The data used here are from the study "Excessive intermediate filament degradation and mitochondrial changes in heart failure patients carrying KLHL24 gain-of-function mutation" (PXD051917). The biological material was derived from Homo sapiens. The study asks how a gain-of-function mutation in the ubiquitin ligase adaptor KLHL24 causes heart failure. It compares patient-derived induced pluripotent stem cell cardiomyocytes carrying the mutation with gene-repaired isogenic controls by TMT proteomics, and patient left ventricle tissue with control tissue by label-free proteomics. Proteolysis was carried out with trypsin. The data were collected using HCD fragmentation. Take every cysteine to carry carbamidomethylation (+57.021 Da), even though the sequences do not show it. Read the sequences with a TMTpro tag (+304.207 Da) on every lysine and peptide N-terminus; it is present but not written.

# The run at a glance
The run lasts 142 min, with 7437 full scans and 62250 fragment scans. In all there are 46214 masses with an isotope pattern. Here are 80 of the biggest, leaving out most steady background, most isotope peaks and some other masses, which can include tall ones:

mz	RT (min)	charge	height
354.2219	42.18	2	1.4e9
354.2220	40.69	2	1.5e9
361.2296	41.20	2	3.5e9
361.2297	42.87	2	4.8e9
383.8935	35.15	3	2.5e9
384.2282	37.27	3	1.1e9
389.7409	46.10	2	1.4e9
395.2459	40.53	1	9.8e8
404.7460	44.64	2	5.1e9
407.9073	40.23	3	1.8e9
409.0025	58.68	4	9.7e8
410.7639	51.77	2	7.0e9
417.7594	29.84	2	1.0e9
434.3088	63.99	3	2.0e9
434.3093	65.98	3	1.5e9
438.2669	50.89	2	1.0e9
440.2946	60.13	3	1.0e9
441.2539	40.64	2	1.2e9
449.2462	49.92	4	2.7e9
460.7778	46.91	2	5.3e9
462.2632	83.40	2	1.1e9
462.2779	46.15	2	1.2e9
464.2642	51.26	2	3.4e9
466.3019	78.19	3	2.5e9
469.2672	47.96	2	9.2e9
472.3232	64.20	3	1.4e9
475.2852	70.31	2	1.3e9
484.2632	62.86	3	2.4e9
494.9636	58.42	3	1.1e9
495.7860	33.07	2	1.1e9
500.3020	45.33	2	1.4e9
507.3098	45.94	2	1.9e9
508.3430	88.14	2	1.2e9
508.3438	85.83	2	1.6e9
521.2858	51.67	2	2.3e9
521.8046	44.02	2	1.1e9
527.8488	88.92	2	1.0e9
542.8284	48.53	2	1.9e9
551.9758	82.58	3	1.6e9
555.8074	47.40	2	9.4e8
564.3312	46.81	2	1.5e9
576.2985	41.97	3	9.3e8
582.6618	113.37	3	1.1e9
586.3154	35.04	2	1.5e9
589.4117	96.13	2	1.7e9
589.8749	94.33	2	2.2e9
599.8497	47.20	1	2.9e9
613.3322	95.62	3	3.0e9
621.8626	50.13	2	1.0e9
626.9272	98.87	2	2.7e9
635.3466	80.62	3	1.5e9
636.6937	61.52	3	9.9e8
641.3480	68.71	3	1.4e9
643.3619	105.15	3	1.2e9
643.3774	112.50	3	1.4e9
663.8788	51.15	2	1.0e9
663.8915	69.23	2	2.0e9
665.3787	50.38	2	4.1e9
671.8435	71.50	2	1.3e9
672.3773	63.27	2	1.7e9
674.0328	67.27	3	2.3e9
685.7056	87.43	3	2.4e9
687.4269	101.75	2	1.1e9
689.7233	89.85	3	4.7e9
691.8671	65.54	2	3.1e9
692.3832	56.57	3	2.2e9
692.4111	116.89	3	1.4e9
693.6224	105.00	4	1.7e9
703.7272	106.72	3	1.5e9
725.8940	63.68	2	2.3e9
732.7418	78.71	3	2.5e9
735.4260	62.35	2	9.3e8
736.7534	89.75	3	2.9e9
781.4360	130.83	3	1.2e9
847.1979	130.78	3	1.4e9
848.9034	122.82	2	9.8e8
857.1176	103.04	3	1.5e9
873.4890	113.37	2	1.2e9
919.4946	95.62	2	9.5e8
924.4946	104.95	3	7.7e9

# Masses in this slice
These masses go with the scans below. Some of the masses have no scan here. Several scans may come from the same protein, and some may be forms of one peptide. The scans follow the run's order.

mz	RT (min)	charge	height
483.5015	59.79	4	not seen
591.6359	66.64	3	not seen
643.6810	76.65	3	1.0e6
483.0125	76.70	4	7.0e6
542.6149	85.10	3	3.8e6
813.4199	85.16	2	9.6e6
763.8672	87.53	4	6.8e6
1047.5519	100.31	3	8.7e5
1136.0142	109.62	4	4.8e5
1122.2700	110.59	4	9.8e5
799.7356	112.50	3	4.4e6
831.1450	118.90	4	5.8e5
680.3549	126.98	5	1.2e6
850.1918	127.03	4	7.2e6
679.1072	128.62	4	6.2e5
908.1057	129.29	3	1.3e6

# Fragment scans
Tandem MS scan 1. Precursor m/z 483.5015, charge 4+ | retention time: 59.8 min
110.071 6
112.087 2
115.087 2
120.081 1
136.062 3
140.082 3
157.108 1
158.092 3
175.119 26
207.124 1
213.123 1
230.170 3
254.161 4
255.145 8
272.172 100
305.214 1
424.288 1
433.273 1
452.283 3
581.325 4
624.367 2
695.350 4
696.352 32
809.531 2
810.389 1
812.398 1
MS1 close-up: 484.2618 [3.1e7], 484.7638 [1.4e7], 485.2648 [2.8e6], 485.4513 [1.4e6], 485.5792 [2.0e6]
Matched peaks: 110.071 imm(H), 305.214 tag ion, 433.273 b1, 120.081 imm(F)
Peptide call: QHQGAEHPQPHTLF (tentative)
Source protein: Laminin subunit alpha-5 (LAMA5, O15230), if the peptide is right

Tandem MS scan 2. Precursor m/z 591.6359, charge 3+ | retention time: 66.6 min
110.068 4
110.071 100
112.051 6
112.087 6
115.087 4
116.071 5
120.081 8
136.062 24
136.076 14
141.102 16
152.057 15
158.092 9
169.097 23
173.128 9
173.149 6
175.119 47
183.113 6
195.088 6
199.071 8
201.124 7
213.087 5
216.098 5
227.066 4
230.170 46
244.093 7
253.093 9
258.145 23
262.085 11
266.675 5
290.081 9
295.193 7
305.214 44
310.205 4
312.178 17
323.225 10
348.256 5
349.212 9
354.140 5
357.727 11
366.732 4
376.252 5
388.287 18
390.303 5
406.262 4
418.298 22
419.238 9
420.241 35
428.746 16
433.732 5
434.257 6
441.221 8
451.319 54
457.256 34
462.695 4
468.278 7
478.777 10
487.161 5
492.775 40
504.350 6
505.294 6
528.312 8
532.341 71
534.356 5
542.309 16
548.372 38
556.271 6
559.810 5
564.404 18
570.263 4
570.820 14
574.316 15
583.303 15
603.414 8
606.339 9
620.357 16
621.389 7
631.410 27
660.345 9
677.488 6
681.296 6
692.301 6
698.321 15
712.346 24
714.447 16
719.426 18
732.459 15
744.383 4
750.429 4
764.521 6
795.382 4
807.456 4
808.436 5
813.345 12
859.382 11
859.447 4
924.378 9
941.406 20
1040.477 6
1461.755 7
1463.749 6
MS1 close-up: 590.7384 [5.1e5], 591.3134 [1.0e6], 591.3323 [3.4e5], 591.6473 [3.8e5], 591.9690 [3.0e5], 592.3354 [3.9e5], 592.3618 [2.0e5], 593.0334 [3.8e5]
Matched peaks: 110.071 imm(H), 305.214 tag ion, 492.775 b7^2, 457.256 b6^2, 258.145 y3, 719.426 b4, 620.357 b3, 428.746 b5^2, 542.309 b8^2, 570.820 b9^2, 606.339 b10^2, 216.098 internal-GAS
Peptide call: SVEVHGAVGASGCPAA (firm)
Source protein: Laminin subunit alpha-5 (LAMA5, O15230)
Likely co-fragmented peptide: LNVTVQDQEEHR, 3+, precursor 591.31. Ions: 175.119 y1, 312.178 y2, 441.221 y3, 532.341 b2, 570.263 y4, 631.410 b3, 698.321 y5, 732.459 b4, 813.345 y6, 941.406 y7, 1040.477 y8

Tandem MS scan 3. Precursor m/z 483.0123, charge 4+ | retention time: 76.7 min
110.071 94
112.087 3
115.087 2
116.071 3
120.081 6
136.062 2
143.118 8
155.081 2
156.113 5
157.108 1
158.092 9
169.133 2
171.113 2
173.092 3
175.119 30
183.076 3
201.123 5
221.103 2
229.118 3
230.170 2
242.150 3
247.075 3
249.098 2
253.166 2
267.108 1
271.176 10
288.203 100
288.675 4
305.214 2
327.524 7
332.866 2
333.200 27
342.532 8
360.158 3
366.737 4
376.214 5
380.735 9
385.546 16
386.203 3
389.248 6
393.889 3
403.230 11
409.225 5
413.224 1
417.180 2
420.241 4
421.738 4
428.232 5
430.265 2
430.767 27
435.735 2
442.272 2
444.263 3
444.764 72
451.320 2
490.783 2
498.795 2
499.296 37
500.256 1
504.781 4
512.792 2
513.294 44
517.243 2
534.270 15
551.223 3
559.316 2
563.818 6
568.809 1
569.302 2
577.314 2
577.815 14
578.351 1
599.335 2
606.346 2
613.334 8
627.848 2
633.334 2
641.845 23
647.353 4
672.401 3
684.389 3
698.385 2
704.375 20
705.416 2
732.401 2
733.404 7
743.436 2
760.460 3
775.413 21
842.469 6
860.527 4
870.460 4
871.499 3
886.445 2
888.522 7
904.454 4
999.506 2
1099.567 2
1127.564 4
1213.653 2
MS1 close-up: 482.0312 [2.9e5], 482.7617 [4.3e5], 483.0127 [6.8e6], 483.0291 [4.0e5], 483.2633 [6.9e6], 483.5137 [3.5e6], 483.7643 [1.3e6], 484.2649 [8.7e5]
Matched peaks: 288.203 y2, 110.071 imm(H), 444.764 b5^2, 513.294 b6^2, 175.119 y1, 641.845 b9^2, 775.413 y7, 704.375 y6, 385.546 b7^3, 534.270 y4, 577.815 b7^2, 403.230 y3, 271.176 y2-NH3, 380.735 b4^2, 158.092 y1-NH3, 342.532 b6^3, 613.334 b8^2, 143.118 internal-GL-CO, 888.522 b5, 409.225 b8^3, 201.123 internal-DL-CO, 428.232 b9^3, 420.241 b1, 647.353 y5, 504.781 b6-NH3^2, 288.675 b2^2, 904.454 y8, 860.527 a5, 672.401 b3-NH3, 112.087 imm(R-NH3), 360.158 internal-LMD, 871.499 b5-NH3, 247.075 internal-MD, 760.460 b4, 229.118 internal-DL, 242.150 internal-AGL, 386.203 y3-NH3, 559.316 b2-NH3, 886.445 y8-H2O, 417.180 internal-GLMD, 569.302 b7-NH3^2, 517.243 y4-NH3, 743.436 b4-NH3, 171.113 internal-GL, 633.334 b9-NH3^2, 305.214 tag ion, 698.385 b10^2, 249.098 internal-HE-H2O, 568.809 b7-H2O^2, 267.108 internal-HE, 157.108 y1-H2O
Peptide call: DRLAQHEAGLMDLR (firm)
Source protein: Laminin subunit alpha-5 (LAMA5, O15230)

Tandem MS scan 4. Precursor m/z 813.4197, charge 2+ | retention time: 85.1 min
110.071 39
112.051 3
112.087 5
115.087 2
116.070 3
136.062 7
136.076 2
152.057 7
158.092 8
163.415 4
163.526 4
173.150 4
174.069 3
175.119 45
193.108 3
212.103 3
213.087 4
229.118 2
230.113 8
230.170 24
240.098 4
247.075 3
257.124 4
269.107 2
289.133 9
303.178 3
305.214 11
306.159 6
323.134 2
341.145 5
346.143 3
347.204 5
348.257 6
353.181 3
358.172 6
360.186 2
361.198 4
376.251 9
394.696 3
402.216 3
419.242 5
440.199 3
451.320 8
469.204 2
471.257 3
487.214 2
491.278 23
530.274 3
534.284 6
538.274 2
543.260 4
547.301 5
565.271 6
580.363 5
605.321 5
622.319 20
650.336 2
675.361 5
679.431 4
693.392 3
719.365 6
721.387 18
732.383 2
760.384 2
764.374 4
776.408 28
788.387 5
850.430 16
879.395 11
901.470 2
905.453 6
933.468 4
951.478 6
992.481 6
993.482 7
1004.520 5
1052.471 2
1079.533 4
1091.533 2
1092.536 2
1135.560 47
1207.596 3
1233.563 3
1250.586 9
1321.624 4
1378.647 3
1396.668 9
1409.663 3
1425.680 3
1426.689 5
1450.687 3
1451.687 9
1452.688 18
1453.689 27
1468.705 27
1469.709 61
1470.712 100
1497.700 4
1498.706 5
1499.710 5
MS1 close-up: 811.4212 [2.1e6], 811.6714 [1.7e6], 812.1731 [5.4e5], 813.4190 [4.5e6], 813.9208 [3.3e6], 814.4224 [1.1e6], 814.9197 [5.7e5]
Matched peaks: 1135.560 y9, 175.119 y1, 776.408 y6, 491.278 b2, 622.319 b3, 721.387 b4, 850.430 b5, 305.214 tag ion, 376.251 b1, 289.133 y2-NH3, 1250.586 y10, 158.092 y1-NH3, 358.172 internal-TQQ, 905.453 y7, 306.159 y2, 951.478 b6, 348.257 a1, 419.242 y3, 547.301 y4, 1004.520 y8, 112.087 imm(R-NH3), 675.361 y5, 1079.533 b7, 933.468 b6-H2O, 1207.596 b8, 1233.563 y10-NH3, 693.392 a4, 402.216 y3-NH3, 346.143 internal-DMV, 530.274 y4-NH3, 471.257 internal-TQQL, 487.214 internal-ETQQ
Peptide call: ADMVETQQLMR (firm)
Source protein: EH domain-containing protein 2 (EHD2, Q9NZN4)

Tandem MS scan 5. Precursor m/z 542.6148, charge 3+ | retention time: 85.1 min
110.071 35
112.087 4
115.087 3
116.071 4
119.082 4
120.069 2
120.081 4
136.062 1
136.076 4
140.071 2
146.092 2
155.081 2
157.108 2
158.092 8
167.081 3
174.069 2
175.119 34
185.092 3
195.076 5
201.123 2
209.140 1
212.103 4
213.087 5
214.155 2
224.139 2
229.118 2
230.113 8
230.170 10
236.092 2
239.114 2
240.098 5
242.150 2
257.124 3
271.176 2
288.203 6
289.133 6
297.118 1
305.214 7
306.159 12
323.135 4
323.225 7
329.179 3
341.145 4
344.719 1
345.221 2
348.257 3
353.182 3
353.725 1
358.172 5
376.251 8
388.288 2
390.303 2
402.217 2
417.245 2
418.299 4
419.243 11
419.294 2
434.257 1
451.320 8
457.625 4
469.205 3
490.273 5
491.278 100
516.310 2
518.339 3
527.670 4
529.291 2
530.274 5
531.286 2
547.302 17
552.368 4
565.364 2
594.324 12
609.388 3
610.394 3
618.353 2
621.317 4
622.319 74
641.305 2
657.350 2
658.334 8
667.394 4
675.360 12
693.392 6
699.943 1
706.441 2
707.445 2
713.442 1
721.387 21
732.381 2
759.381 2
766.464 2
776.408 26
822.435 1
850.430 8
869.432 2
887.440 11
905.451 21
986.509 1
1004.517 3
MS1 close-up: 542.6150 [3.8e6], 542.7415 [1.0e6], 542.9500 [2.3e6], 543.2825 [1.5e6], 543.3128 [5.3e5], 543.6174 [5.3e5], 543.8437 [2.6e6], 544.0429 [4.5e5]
Same neutral mass as scan 4, in a different charge state and at about the same time. Shared peaks include that scan's y1, y2, y3, y4, y5, y6, y7 and y8.
Matched peaks: 491.278 b2, 622.319 b3, 175.119 y1, 776.408 y6, 905.451 y7, 721.387 b4, 547.302 y4, 675.360 y5, 306.159 y2, 594.324 a3, 887.440 y7-H2O, 419.243 y3, 376.251 b1, 158.092 y1-NH3, 658.334 y5-NH3, 230.113 internal-TQ, 850.430 b5, 305.214 tag ion, 289.133 y2-NH3, 693.392 a4, 530.274 y4-NH3, 358.172 internal-TQQ, 112.087 imm(R-NH3), 212.103 internal-TQ-H2O, 1004.517 y8, 257.124 internal-QQ, 348.257 a1, 214.155 internal-QL-CO, 529.291 y4-H2O, 402.217 y3-NH3, 201.123 internal-VE-CO, 157.108 y1-H2O, 759.381 y6-NH3, 229.118 internal-VE, 242.150 internal-QL, 986.509 y8-H2O, 822.435 a5
Peptide call: ADMVETQQLMR (firm)
Source protein: EH domain-containing protein 2 (EHD2, Q9NZN4)

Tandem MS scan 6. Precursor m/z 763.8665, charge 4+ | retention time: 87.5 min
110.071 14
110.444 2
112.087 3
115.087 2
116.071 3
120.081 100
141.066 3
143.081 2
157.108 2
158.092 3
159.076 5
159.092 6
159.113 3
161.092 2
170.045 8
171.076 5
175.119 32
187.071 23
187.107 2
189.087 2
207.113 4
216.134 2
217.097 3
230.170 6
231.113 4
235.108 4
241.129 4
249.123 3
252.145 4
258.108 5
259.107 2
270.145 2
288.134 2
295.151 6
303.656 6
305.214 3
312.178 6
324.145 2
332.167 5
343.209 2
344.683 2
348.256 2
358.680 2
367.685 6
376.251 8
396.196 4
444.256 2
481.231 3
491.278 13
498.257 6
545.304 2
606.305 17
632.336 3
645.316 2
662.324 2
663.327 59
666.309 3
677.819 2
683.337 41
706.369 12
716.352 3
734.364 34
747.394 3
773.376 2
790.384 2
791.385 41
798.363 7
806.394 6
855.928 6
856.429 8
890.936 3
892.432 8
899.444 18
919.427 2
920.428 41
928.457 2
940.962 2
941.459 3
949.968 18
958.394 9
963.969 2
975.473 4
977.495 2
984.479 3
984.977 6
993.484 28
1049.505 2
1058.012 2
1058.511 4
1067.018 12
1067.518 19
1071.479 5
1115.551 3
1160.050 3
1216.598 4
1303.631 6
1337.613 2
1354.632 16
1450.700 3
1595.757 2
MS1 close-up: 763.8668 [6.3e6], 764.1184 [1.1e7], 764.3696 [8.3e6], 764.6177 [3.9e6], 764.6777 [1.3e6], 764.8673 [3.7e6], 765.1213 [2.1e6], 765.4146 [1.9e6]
Matched peaks: 120.081 imm(F), 663.327 b4, 791.385 b6, 920.428 b7, 683.337 y5, 734.364 b5, 175.119 y1, 993.484 y17^2, 187.071 internal-GE, 1067.518 y18^2 iso1, 949.968 y16^2, 899.444 y15^2, 606.305 b3, 1354.632 y11, 110.071 imm(H), 491.278 b2, 1067.018 y18^2, 706.369 a5, 958.394 y7, 376.251 b1, 892.432 a7, 856.429 y14^2 iso1, 798.363 y6, 159.092 imm(W), 855.928 y14^2, 312.178 y2, 806.394 y13^2, 498.257 y3, 984.977 y17-NH3^2, 295.151 y2-NH3, 258.108 internal-AGE, 1071.479 y8, 159.076 internal-GE-CO, 171.076 internal-ST-H2O, 1058.511 y18-NH3^2, 207.113 internal-FS-CO, 235.108 internal-FS, 984.479 y17-H2O^2, 305.214 tag ion, 158.092 y1-NH3, 112.087 imm(R-NH3), 666.309 y5-NH3, 941.459 y16-NH3^2, 1160.050 y20^2, 481.231 y3-NH3, 890.936 y15-NH3^2, 159.113 internal-SV-CO, 716.352 b5-H2O, 217.097 internal-FS-H2O, 189.087 internal-ST, 161.092 internal-ST-CO, 773.376 b6-H2O, 645.316 b4-H2O, 677.819 y11^2, 444.256 internal-SVTR, 1337.613 y11-NH3, 324.145 internal-WH, 187.107 internal-SV, 1058.012 y18-H2O^2, 157.108 y1-H2O, 940.962 y16-H2O^2, 348.256 a1
Peptide call: ADDGAGEFSTSVTRPSVLCDGQWHR (firm)
Source protein: Laminin subunit alpha-5 (LAMA5, O15230)

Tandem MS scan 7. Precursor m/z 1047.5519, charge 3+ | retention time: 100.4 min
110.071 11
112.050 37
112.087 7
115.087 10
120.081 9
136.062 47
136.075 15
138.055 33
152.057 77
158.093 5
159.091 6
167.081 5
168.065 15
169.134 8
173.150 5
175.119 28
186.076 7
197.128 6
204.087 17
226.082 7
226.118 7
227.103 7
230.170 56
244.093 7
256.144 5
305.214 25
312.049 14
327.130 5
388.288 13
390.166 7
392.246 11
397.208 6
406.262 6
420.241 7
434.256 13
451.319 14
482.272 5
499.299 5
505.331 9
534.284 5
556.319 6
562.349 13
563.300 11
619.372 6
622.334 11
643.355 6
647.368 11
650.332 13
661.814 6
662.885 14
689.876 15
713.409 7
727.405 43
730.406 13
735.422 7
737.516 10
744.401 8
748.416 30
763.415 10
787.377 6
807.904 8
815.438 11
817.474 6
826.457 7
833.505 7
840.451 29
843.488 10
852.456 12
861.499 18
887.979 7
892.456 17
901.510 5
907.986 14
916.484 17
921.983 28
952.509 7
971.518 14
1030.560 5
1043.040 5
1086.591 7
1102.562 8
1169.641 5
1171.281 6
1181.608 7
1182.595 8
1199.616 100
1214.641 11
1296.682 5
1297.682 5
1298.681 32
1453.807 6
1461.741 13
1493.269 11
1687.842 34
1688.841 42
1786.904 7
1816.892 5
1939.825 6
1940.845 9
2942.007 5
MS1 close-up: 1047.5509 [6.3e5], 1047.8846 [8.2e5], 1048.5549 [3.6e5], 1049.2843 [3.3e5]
Matched peaks: 1199.616 y12, 727.405 b7^2, 1688.841 y16 iso1, 1687.842 y16, 1298.681 y13, 840.451 b9^2, 175.119 y1, 921.983 b10^2, 305.214 tag ion, 916.484 y10, 892.456 b5, 136.075 imm(Y), 662.885 b6^2, 971.518 b11^2, 650.332 b3, 1461.741 y14, 434.256 b1, 815.438 y9, 563.300 b2, 622.334 a3, 763.415 b4, 1182.595 y12-NH3, 1102.562 y11, 744.401 y8, 390.166 internal-PEY, 735.422 a4, 112.087 imm(R-NH3), 1181.608 y12-H2O, 643.355 y7, 1453.807 b7, 556.319 y6, 159.091 imm(W), 406.262 a1, 158.093 y1-NH3, 1816.892 y17, 482.272 y5-NH3, 499.299 y5
Peptide call: EESLEKEPEYVPWTATSGPGGIR (firm)
Source protein: Nuclear pore complex protein Nup133 (NUP133, Q8WUM0)

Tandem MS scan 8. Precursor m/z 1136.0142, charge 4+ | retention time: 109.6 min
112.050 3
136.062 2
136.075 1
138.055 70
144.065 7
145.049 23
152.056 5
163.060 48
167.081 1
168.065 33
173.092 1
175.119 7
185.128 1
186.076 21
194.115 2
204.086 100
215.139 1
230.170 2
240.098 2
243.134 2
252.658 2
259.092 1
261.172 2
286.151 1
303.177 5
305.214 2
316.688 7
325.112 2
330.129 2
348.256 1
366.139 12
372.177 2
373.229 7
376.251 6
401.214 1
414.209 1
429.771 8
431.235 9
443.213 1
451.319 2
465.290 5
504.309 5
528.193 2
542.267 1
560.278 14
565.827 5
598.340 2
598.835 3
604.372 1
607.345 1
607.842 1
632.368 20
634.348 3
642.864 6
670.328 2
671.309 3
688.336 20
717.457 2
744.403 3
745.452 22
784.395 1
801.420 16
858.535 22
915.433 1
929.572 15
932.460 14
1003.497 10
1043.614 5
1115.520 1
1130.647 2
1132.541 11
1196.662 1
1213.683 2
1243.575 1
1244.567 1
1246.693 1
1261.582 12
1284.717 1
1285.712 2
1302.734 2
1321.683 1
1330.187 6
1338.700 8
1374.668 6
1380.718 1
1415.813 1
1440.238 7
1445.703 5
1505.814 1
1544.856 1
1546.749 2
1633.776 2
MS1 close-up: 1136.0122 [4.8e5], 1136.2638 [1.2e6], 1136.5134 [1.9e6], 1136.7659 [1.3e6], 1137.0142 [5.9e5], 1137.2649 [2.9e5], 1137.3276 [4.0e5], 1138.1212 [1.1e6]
Matched peaks: 204.086 ox HexNAc, 138.055 ox HexNAc fragment, 168.065 ox HexNAc-2H2O, 858.535 b5, 745.452 b4, 186.076 ox HexNAc-H2O, 688.336 y5, 632.368 b3, 801.420 y6, 929.572 b6, 932.460 y7, 560.278 y4, 1261.582 y10, 366.139 ox HexHexNAc, 1132.541 y9, 1003.497 y8, 431.235 y3, 1338.700 Y0^2, 144.065 ox HexNAc fragment, 175.119 y1, 1440.238 Y1^2, 376.251 b1, 1374.668 y11, 504.309 b2, 1043.614 b7, 1445.703 y12, 303.177 y2, 671.309 y5-NH3, 1302.734 b10, 717.457 a4, 1130.647 b8, 670.328 y5-H2O, 1213.683 b9-H2O, 243.134 internal-LE, 528.193 ox Hex2HexNAc, 1633.776 y14, 305.214 tag ion, 372.177 internal-LEE, 1285.712 b10-NH3, 330.129 internal-EEA, 1546.749 y13, 1244.567 y10-NH3, 443.213 internal-ALEE, 1115.520 y9-NH3, 259.092 internal-EE, 1415.813 b11, 414.209 y3-NH3, 1243.575 y10-H2O, 1284.717 b10-H2O, 348.256 a1, 604.372 a3, 286.151 y2-NH3, 784.395 y6-NH3, 915.433 y7-NH3, 401.214 y6^2, 215.139 internal-LE-CO, 173.092 internal-TA, 542.267 y4-H2O, 185.128 internal-LA, 1544.856 b12
Peptide call: AQQLLAN[Glycan:HexNAc2Hex9]STALEEAMLQEQQR (good)
Source protein: Laminin subunit alpha-5 (LAMA5, O15230)

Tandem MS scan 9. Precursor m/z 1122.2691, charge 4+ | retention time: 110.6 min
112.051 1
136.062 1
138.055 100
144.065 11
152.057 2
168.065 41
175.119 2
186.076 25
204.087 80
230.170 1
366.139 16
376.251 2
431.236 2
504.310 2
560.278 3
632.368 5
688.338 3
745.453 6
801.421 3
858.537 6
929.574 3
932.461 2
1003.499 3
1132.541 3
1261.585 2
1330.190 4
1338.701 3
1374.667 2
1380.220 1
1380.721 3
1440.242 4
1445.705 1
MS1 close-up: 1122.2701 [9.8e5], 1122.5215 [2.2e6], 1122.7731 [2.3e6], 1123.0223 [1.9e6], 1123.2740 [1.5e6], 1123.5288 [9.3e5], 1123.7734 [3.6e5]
Matched peaks: 138.055 ox HexNAc fragment, 204.087 ox HexNAc, 168.065 ox HexNAc-2H2O, 186.076 ox HexNAc-H2O, 366.139 ox HexHexNAc, 144.065 ox HexNAc fragment, 745.453 b4, 858.537 b5, 632.368 b3, 1440.242 Y1^2, 688.338 y5, 929.574 b6, 1338.701 Y0^2, 1003.499 y8, 801.421 y6, 1132.541 y9, 560.278 y4, 376.251 b1, 932.461 y7, 175.119 y1, 504.310 b2, 431.236 y3, 1261.585 y10, 1374.667 y11, 1445.705 y12
Peptide call: AQQLLANSTALEEAMLQEQQR carrying about 1810 Da of N-glycan of unsettled composition (good)
Source protein: Laminin subunit alpha-5 (LAMA5, O15230)

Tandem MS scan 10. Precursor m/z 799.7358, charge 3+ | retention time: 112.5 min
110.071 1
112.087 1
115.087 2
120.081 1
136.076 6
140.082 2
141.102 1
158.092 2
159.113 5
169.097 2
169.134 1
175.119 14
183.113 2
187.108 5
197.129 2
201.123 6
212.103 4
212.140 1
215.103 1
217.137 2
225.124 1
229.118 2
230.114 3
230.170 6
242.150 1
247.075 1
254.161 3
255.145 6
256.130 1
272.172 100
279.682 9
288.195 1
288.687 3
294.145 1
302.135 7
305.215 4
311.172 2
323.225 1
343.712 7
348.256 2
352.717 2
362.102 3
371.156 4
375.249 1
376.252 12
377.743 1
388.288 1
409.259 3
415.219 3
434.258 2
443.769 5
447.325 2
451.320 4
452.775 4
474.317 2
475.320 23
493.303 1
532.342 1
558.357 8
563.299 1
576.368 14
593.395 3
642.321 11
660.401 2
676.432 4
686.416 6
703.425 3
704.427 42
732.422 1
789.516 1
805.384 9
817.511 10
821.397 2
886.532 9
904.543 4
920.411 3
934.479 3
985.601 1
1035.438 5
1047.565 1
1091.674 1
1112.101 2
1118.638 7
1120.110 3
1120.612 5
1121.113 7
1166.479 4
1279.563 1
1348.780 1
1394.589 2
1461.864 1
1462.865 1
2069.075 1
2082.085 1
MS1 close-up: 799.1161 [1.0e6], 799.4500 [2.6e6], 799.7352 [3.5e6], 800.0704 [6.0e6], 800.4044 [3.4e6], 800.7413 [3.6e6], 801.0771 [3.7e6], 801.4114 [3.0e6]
Matched peaks: 272.172 y2, 704.427 b4, 475.320 b2, 175.119 y1, 576.368 b3, 376.252 b1, 642.321 y6, 817.511 b5, 886.532 b6-H2O, 805.384 y7, 558.357 b3-H2O, 302.135 internal-SVD, 1118.638 b8, 136.076 imm(Y), 255.145 y2-NH3, 201.123 internal-VT, 686.416 b4-H2O, 159.113 internal-SV-CO, 1035.438 y9, 187.108 internal-SV, 371.156 internal-PASD, 904.543 b6, 1166.479 y10, 676.432 a4, 305.215 tag ion, 212.103 internal-TQ-H2O, 920.411 y8, 362.102 internal-MDD, 230.114 internal-TQ, 415.219 internal-ISVD, 254.161 y2-H2O, 229.118 internal-DL, 169.097 internal-PA, 183.113 internal-VT-H2O, 158.092 y1-NH3, 447.325 a2, 348.256 a1, 1394.589 y12, 141.102 internal-PA-CO, 789.516 a5, 112.087 imm(R-NH3), 1279.563 y11, 256.130 internal-PAS, 985.601 b7-H2O, 215.103 internal-VD, 247.075 internal-MD, 242.150 internal-QI
Peptide call: AVTQISVDLMDDYPASDPR (firm)
Source protein: Nuclear pore complex protein Nup133 (NUP133, Q8WUM0)
Likely co-fragmented peptide: EENSGLLQELEELRK, 3+, precursor 799.12. Ions: 451.320 y1, 563.299 b2, 821.397 b5, 934.479 b6, 1047.565 b7, 1091.674 y6, 1348.780 y8, 1461.864 y9

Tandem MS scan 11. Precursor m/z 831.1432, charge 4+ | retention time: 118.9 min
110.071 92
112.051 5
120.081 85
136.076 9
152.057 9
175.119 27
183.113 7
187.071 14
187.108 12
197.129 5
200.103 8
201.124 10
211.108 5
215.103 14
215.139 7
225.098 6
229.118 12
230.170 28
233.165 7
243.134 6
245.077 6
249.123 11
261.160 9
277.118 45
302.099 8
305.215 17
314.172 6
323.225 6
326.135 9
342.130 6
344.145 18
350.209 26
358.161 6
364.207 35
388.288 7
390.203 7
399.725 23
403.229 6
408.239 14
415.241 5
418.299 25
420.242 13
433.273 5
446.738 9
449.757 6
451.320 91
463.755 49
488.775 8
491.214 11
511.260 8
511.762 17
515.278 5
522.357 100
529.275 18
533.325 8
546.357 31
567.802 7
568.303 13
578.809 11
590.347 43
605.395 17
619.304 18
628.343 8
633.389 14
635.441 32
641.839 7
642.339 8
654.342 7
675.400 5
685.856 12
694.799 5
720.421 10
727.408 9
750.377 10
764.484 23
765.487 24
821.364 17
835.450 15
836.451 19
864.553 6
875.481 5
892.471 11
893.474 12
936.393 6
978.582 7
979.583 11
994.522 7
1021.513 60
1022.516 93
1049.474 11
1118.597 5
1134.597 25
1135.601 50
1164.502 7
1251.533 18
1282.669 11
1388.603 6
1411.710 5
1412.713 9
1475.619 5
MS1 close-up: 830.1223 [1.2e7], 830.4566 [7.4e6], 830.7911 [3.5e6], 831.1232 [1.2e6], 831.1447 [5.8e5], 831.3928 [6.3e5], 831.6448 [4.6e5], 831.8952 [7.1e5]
Matched peaks: 110.071 imm(H), 120.081 imm(F), 463.755 b6^2, 590.347 b3, 364.207 b4^2, 175.119 y1, 399.725 b5^2, 344.145 internal-VDE, 1251.533 y11, 529.275 b7^2, 619.304 y5, 821.364 y7, 305.215 tag ion, 420.242 b1, 685.856 b10^2, 1049.474 y9, 578.809 b8^2, 750.377 b11^2, 326.135 internal-VDE-H2O, 727.408 b4, 533.325 b2, 628.343 b9^2, 390.203 internal-ELF, 1164.502 y10, 314.172 internal-VVD, 936.393 y8, 403.229 y3, 358.161 internal-DEL, 1388.603 y12, 694.799 y12^2, 1475.619 y13
Peptide call: DLGHAQMVVDELFSSHSDLDSDSELDR (firm)
Source protein: Nuclear pore complex protein Nup133 (NUP133, Q8WUM0)
Likely co-fragmented peptide: LQSSDGEIFEVDVEIAK, 3+, precursor 829.79. Ions: 451.320 y1, 522.357 y2, 546.357 b2, 633.389 b3, 635.441 y3, 720.421 b4, 764.484 y4, 835.450 b5, 892.471 b6, 978.582 y6, 1021.513 b7, 1134.597 b8

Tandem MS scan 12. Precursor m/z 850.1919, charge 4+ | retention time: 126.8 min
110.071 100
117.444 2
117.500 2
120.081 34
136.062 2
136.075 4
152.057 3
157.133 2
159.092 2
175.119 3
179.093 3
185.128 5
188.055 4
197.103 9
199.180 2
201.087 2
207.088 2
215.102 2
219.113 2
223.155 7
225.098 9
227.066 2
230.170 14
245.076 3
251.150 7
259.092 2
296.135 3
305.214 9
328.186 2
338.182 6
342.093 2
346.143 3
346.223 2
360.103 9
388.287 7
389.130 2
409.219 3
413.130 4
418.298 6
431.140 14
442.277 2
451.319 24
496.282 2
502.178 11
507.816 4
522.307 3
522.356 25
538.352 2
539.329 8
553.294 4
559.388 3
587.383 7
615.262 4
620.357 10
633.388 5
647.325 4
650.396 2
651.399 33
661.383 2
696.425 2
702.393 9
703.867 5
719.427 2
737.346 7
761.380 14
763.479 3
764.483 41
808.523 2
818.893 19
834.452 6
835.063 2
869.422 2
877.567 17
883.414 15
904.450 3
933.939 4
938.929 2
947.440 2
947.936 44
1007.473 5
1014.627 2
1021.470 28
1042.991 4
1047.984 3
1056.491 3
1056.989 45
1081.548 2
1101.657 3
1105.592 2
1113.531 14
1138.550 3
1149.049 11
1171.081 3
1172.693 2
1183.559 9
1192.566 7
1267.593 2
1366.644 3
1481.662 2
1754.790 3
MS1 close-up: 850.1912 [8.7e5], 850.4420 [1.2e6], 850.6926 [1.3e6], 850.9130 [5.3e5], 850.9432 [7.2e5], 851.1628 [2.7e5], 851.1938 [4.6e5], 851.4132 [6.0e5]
Matched peaks: 110.071 imm(H), 1056.989 b16^2, 947.936 b14^2, 764.483 y4, 120.081 imm(F), 651.399 y3, 1021.470 b15^2, 522.356 y2, 451.319 y1, 818.893 b12^2, 877.567 y5, 883.414 b13^2, 761.380 b11^2, 1113.531 b17^2, 1149.049 b18^2, 620.357 b3, 305.214 tag ion, 1183.559 b19-H2O^2, 360.103 internal-DDE, 225.098 internal-SH, 197.103 internal-SH-CO, 1192.566 b19^2, 251.150 internal-HL, 223.155 internal-HL-CO, 338.182 internal-SHL, 834.452 b5, 418.298 b1, 633.388 y3-H2O, 703.867 b10^2, 185.128 internal-AL, 647.325 b9^2, 553.294 b7^2, 507.816 y6^2, 296.135 internal-ASH, 245.076 internal-DE, 1101.657 y7, 409.219 internal-LASH, 1047.984 b16-H2O^2, 1014.627 y6, 719.427 b4, 342.093 internal-DDE-H2O, 938.929 b14-H2O^2, 207.088 internal-SH-H2O, 157.133 internal-AL-CO, 219.113 internal-FA, 1172.693 y8, 259.092 internal-EE, 215.102 internal-DV, 201.087 internal-EA, 227.066 internal-DE-H2O
Peptide call: LSDVDRDGMLDDEEFALASHLIEAK (firm)
Source protein: EH domain-containing protein 2 (EHD2, Q9NZN4)

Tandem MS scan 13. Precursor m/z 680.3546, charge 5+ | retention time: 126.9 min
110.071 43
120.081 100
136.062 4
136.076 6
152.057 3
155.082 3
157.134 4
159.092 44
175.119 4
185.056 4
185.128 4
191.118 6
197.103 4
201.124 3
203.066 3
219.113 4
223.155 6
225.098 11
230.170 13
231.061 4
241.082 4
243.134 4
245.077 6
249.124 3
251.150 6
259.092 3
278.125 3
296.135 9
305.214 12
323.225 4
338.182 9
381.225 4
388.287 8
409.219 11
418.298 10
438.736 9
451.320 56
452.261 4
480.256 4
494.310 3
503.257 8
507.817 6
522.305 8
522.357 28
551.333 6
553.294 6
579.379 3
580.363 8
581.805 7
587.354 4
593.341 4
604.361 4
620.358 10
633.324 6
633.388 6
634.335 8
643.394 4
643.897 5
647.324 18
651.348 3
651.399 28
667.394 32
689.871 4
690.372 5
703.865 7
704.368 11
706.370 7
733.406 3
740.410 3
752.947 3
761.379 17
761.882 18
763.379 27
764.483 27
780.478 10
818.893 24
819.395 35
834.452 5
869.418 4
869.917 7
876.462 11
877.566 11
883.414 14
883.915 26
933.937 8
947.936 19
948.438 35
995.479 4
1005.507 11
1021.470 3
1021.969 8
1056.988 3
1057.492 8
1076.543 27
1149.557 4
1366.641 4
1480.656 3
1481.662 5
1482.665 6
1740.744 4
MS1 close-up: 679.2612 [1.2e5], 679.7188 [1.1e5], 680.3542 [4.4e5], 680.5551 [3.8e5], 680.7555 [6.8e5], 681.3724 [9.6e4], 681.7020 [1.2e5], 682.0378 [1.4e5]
The same neutral mass as scan 12, in a different charge state and at about the same time. The peaks in common include that scan's b15^2, b16^2, y1, y2, y3, y4, y5 and y6^2.
Matched peaks: 120.081 imm(F), 451.320 y1, 110.071 imm(H), 819.395 b12^2 iso1, 948.438 b14^2 iso1, 651.399 y3, 522.357 y2, 764.483 y4, 883.915 b13^2 iso1, 818.893 b12^2, 947.936 b14^2, 761.882 b11^2 iso1, 647.324 b9^2, 761.379 b11^2, 883.414 b13^2, 305.214 tag ion, 409.219 internal-LASH, 225.098 internal-SH, 877.566 y5, 704.368 b10^2 iso1, 418.298 b1, 620.358 b3, 338.182 internal-SHL, 296.135 internal-ASH, 1057.492 b16^2 iso1, 581.805 b8^2, 703.865 b10^2, 551.333 y7^2, 223.155 internal-HL-CO, 553.294 b7^2, 633.388 y3-H2O, 245.077 internal-DE, 251.150 internal-HL, 507.817 y6^2, 191.118 internal-FA-CO, 834.452 b5, 643.897 y9^2 iso1, 243.134 internal-IE, 185.128 internal-AL, 185.056 internal-SD-H2O, 219.113 internal-FA, 197.103 internal-SH-CO, 231.061 internal-DD, 643.394 y9^2, 241.082 internal-EE-H2O, 157.134 internal-AL-CO, 1056.988 b16^2, 203.066 internal-SD, 259.092 internal-EE, 1021.470 b15^2, 278.125 internal-ASH-H2O
Peptide call: LSDVDRDGMLDDEEFALASHLIEAK (firm)
Source protein: EH domain-containing protein 2 (EHD2, Q9NZN4)

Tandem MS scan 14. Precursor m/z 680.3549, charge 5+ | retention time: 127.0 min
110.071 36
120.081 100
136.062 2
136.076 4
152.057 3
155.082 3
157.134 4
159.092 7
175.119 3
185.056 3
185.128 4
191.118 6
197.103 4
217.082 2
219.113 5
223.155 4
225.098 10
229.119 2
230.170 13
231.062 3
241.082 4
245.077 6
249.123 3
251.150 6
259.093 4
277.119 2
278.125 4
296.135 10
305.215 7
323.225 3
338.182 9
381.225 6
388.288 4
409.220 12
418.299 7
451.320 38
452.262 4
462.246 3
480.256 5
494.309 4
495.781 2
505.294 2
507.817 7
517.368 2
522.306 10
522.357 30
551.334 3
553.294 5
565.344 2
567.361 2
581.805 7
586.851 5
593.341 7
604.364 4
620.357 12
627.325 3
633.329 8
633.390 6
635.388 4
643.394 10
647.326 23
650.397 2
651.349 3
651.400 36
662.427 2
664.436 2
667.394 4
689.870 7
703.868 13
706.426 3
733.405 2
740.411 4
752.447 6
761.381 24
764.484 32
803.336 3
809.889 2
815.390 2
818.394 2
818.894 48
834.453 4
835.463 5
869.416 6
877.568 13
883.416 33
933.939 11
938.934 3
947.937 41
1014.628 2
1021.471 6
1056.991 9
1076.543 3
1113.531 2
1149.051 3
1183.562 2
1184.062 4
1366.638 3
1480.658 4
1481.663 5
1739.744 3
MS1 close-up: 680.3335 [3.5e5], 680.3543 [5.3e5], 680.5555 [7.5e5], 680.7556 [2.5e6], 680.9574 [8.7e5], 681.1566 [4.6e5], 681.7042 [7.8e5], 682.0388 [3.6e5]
The same neutral mass as scan 12, in a different charge state and at about the same time. Shared peaks include that scan's b18^2, y1, y2, y3, y4, y5, y6 and y6^2.
Matched peaks: 120.081 imm(F), 818.894 b12^2, 947.937 b14^2, 451.320 y1, 651.400 y3, 110.071 imm(H), 883.416 b13^2, 764.484 y4, 522.357 y2, 761.381 b11^2, 647.326 b9^2, 703.868 b10^2, 877.568 y5, 409.220 internal-LASH, 620.357 b3, 225.098 internal-SH, 643.394 y9^2, 296.135 internal-ASH, 338.182 internal-SHL, 1056.991 b16^2, 305.215 tag ion, 581.805 b8^2, 418.299 b1, 507.817 y6^2, 1021.471 b15^2, 251.150 internal-HL, 245.077 internal-DE, 633.390 y3-H2O, 752.447 y11^2, 191.118 internal-FA-CO, 586.851 y8^2, 553.294 b7^2, 835.463 b5 iso1, 219.113 internal-FA, 834.453 b5, 197.103 internal-SH-CO, 223.155 internal-HL-CO, 157.134 internal-AL-CO, 185.128 internal-AL, 241.082 internal-EE-H2O, 1184.062 b19-NH3^2, 278.125 internal-ASH-H2O, 259.093 internal-EE, 551.334 y7^2, 231.062 internal-DD, 938.934 b14-H2O^2, 249.123 internal-EF-CO, 1149.051 b18^2, 1113.531 b17^2, 495.781 b6^2, 1183.562 b19-H2O^2, 1014.628 y6, 229.119 internal-LD, 809.889 b12-H2O^2, 217.082 internal-DE-CO, 277.119 internal-EF
Peptide call: LSDVDRDGMLDDEEFALASHLIEAK (firm)
Source protein: EH domain-containing protein 2 (EHD2, Q9NZN4)

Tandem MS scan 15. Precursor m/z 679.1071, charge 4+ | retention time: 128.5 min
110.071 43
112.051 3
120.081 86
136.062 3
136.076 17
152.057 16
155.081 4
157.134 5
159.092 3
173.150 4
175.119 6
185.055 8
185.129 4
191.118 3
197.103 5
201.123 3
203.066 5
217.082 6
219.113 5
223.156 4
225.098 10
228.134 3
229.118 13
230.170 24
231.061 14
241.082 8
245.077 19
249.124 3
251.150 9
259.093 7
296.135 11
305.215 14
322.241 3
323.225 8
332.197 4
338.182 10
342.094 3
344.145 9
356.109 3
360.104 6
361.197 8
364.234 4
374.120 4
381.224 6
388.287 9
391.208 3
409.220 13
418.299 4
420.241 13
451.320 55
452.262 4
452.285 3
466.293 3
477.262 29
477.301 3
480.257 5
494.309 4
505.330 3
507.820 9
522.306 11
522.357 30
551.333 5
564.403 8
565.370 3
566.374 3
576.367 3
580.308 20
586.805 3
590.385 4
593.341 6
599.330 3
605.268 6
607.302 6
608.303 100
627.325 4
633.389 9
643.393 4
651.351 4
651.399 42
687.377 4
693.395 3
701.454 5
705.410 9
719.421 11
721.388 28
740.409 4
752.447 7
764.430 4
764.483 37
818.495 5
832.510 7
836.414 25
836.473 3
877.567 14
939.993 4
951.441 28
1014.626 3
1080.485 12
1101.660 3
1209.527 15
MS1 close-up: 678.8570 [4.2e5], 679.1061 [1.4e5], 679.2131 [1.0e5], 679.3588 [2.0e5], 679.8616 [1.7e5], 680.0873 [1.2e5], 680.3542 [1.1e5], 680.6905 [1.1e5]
Matched peaks: 608.303 b3, 120.081 imm(F), 451.320 y1, 110.071 imm(H), 651.399 y3, 764.483 y4, 522.357 y2, 477.262 b2, 721.388 b4, 951.441 b6, 836.414 b5, 580.308 a3, 245.077 internal-DE, 1209.527 b8, 305.215 tag ion, 877.567 y5, 231.061 internal-DD, 229.118 internal-LD, 420.241 b1, 409.220 internal-LASH, 1080.485 b7, 296.135 internal-ASH, 338.182 internal-SHL, 225.098 internal-SH, 344.145 internal-LDD, 507.820 y6^2, 633.389 y3-H2O, 251.150 internal-HL, 241.082 internal-EE-H2O, 752.447 y11^2, 259.093 internal-EE, 360.104 internal-DDE, 217.082 internal-DE-CO, 203.066 internal-DD-CO, 219.113 internal-FA, 197.103 internal-SH-CO, 551.333 y7^2, 157.134 internal-AL-CO, 643.393 y9^2, 223.156 internal-HL-CO, 185.129 internal-AL, 332.197 internal-FAL, 364.234 internal-HLI, 374.120 internal-DEE, 505.330 y2-NH3, 191.118 internal-FA-CO, 201.123 internal-LD-CO, 356.109 internal-DEE-H2O, 1014.626 y6, 342.094 internal-DDE-H2O, 693.395 a4, 1101.660 y7
Peptide call: DGMLDDEEFALASHLIEAK via the M+1 peak (firm)
Source protein: EH domain-containing protein 2 (EHD2, Q9NZN4)

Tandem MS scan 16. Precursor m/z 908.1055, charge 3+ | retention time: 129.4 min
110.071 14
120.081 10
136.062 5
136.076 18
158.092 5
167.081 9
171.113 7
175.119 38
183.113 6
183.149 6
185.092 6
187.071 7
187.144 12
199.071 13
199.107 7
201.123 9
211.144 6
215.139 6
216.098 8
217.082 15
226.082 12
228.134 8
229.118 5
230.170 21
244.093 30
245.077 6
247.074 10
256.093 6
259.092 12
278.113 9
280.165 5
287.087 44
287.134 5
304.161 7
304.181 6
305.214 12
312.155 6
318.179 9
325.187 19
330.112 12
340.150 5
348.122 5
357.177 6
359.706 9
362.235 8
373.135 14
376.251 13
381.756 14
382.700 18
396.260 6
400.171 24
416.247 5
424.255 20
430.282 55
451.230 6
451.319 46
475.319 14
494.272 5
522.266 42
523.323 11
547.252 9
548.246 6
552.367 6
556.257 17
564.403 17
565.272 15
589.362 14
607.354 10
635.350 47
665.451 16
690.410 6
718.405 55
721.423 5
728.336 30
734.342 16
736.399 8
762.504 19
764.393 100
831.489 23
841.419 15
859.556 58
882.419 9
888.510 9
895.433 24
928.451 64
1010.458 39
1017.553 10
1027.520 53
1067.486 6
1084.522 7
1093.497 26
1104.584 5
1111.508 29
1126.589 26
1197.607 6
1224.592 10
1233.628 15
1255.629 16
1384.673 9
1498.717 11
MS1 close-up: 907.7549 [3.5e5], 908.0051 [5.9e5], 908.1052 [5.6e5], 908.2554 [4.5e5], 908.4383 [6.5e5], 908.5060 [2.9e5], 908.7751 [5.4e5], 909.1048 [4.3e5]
Matched peaks: 764.393 b4, 928.451 y7, 1027.520 y8, 635.350 b3, 522.266 b2, 1010.458 b6, 175.119 y1, 728.336 y5, 244.093 internal-NE, 1111.508 b7, 1093.497 b7-H2O, 1126.589 y9, 895.433 b5, 136.076 imm(Y), 1255.629 y10, 841.419 y6, 565.272 y4, 217.082 internal-DT, 373.135 internal-NEE, 199.071 internal-DT-H2O, 305.214 tag ion, 226.082 internal-NE-H2O, 330.112 internal-MDT-H2O, 259.092 internal-EE, 187.144 internal-TL-CO, 1498.717 y12, 607.354 a3, 1224.592 b8, 120.081 imm(F), 247.074 internal-MD, 1384.673 y11, 201.123 internal-SL, 278.113 internal-YN, 228.134 internal-LN, 216.098 internal-NE-CO, 736.399 a4, 362.235 b1, 304.161 y2, 357.177 internal-LNE, 548.246 y4-NH3, 215.139 internal-TL, 183.113 internal-SL-H2O, 451.230 y3, 229.118 internal-EV, 287.134 y2-NH3, 158.092 y1-NH3, 348.122 internal-MDT, 494.272 a2
Peptide call: GCIEMDTLNEEVVSLYNFER (firm)
Source protein: Laminin subunit alpha-5 (LAMA5, O15230)

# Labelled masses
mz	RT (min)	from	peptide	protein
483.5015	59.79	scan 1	QHQGAEHPQPHTLF (only a guess)	LAMA5, if the peptide is right
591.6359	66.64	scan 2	SVEVHGAVGASGCPAA	LAMA5
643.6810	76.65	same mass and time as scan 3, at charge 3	DRLAQHEAGLMDLR	LAMA5
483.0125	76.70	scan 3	DRLAQHEAGLMDLR	LAMA5
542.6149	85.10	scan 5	ADMVETQQLMR	EHD2
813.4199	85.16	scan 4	ADMVETQQLMR	EHD2
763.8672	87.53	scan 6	ADDGAGEFSTSVTRPSVLCDGQWHR	LAMA5
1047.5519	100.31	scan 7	EESLEKEPEYVPWTATSGPGGIR	NUP133
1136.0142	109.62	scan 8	AQQLLAN[Glycan:HexNAc2Hex9]STALEEAMLQEQQR	LAMA5
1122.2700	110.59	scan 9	AQQLLANSTALEEAMLQEQQR carrying about 1810 Da of N-glycan of unsettled composition	LAMA5
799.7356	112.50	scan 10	AVTQISVDLMDDYPASDPR	NUP133
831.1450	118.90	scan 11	DLGHAQMVVDELFSSHSDLDSDSELDR	NUP133
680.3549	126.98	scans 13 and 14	LSDVDRDGMLDDEEFALASHLIEAK	EHD2
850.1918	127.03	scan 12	LSDVDRDGMLDDEEFALASHLIEAK	EHD2
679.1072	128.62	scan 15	DGMLDDEEFALASHLIEAK via the M+1 peak	EHD2
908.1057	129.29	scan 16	GCIEMDTLNEEVVSLYNFER	LAMA5

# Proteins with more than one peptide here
- Scans 2, 3, 6, 8, 9 and 16: 5 peptides of Laminin subunit alpha-5 (LAMA5, O15230). These scans cover residues 2372-2385, 2562-2582, 2898-2917, 3583-3607 and 3680-3695 of its 3695 residues. Scan 1 may belong here too.
- Scans 4, 5, 12, 13, 14 and 15: 3 peptides of EH domain-containing protein 2 (EHD2, Q9NZN4). These scans cover residues 221-231 and 492-516 of its 543 residues.
- Scans 7, 10 and 11: 3 peptides of Nuclear pore complex protein Nup133 (NUP133, Q8WUM0). These scans cover residues 533-578 and 753-775 of its 1156 residues.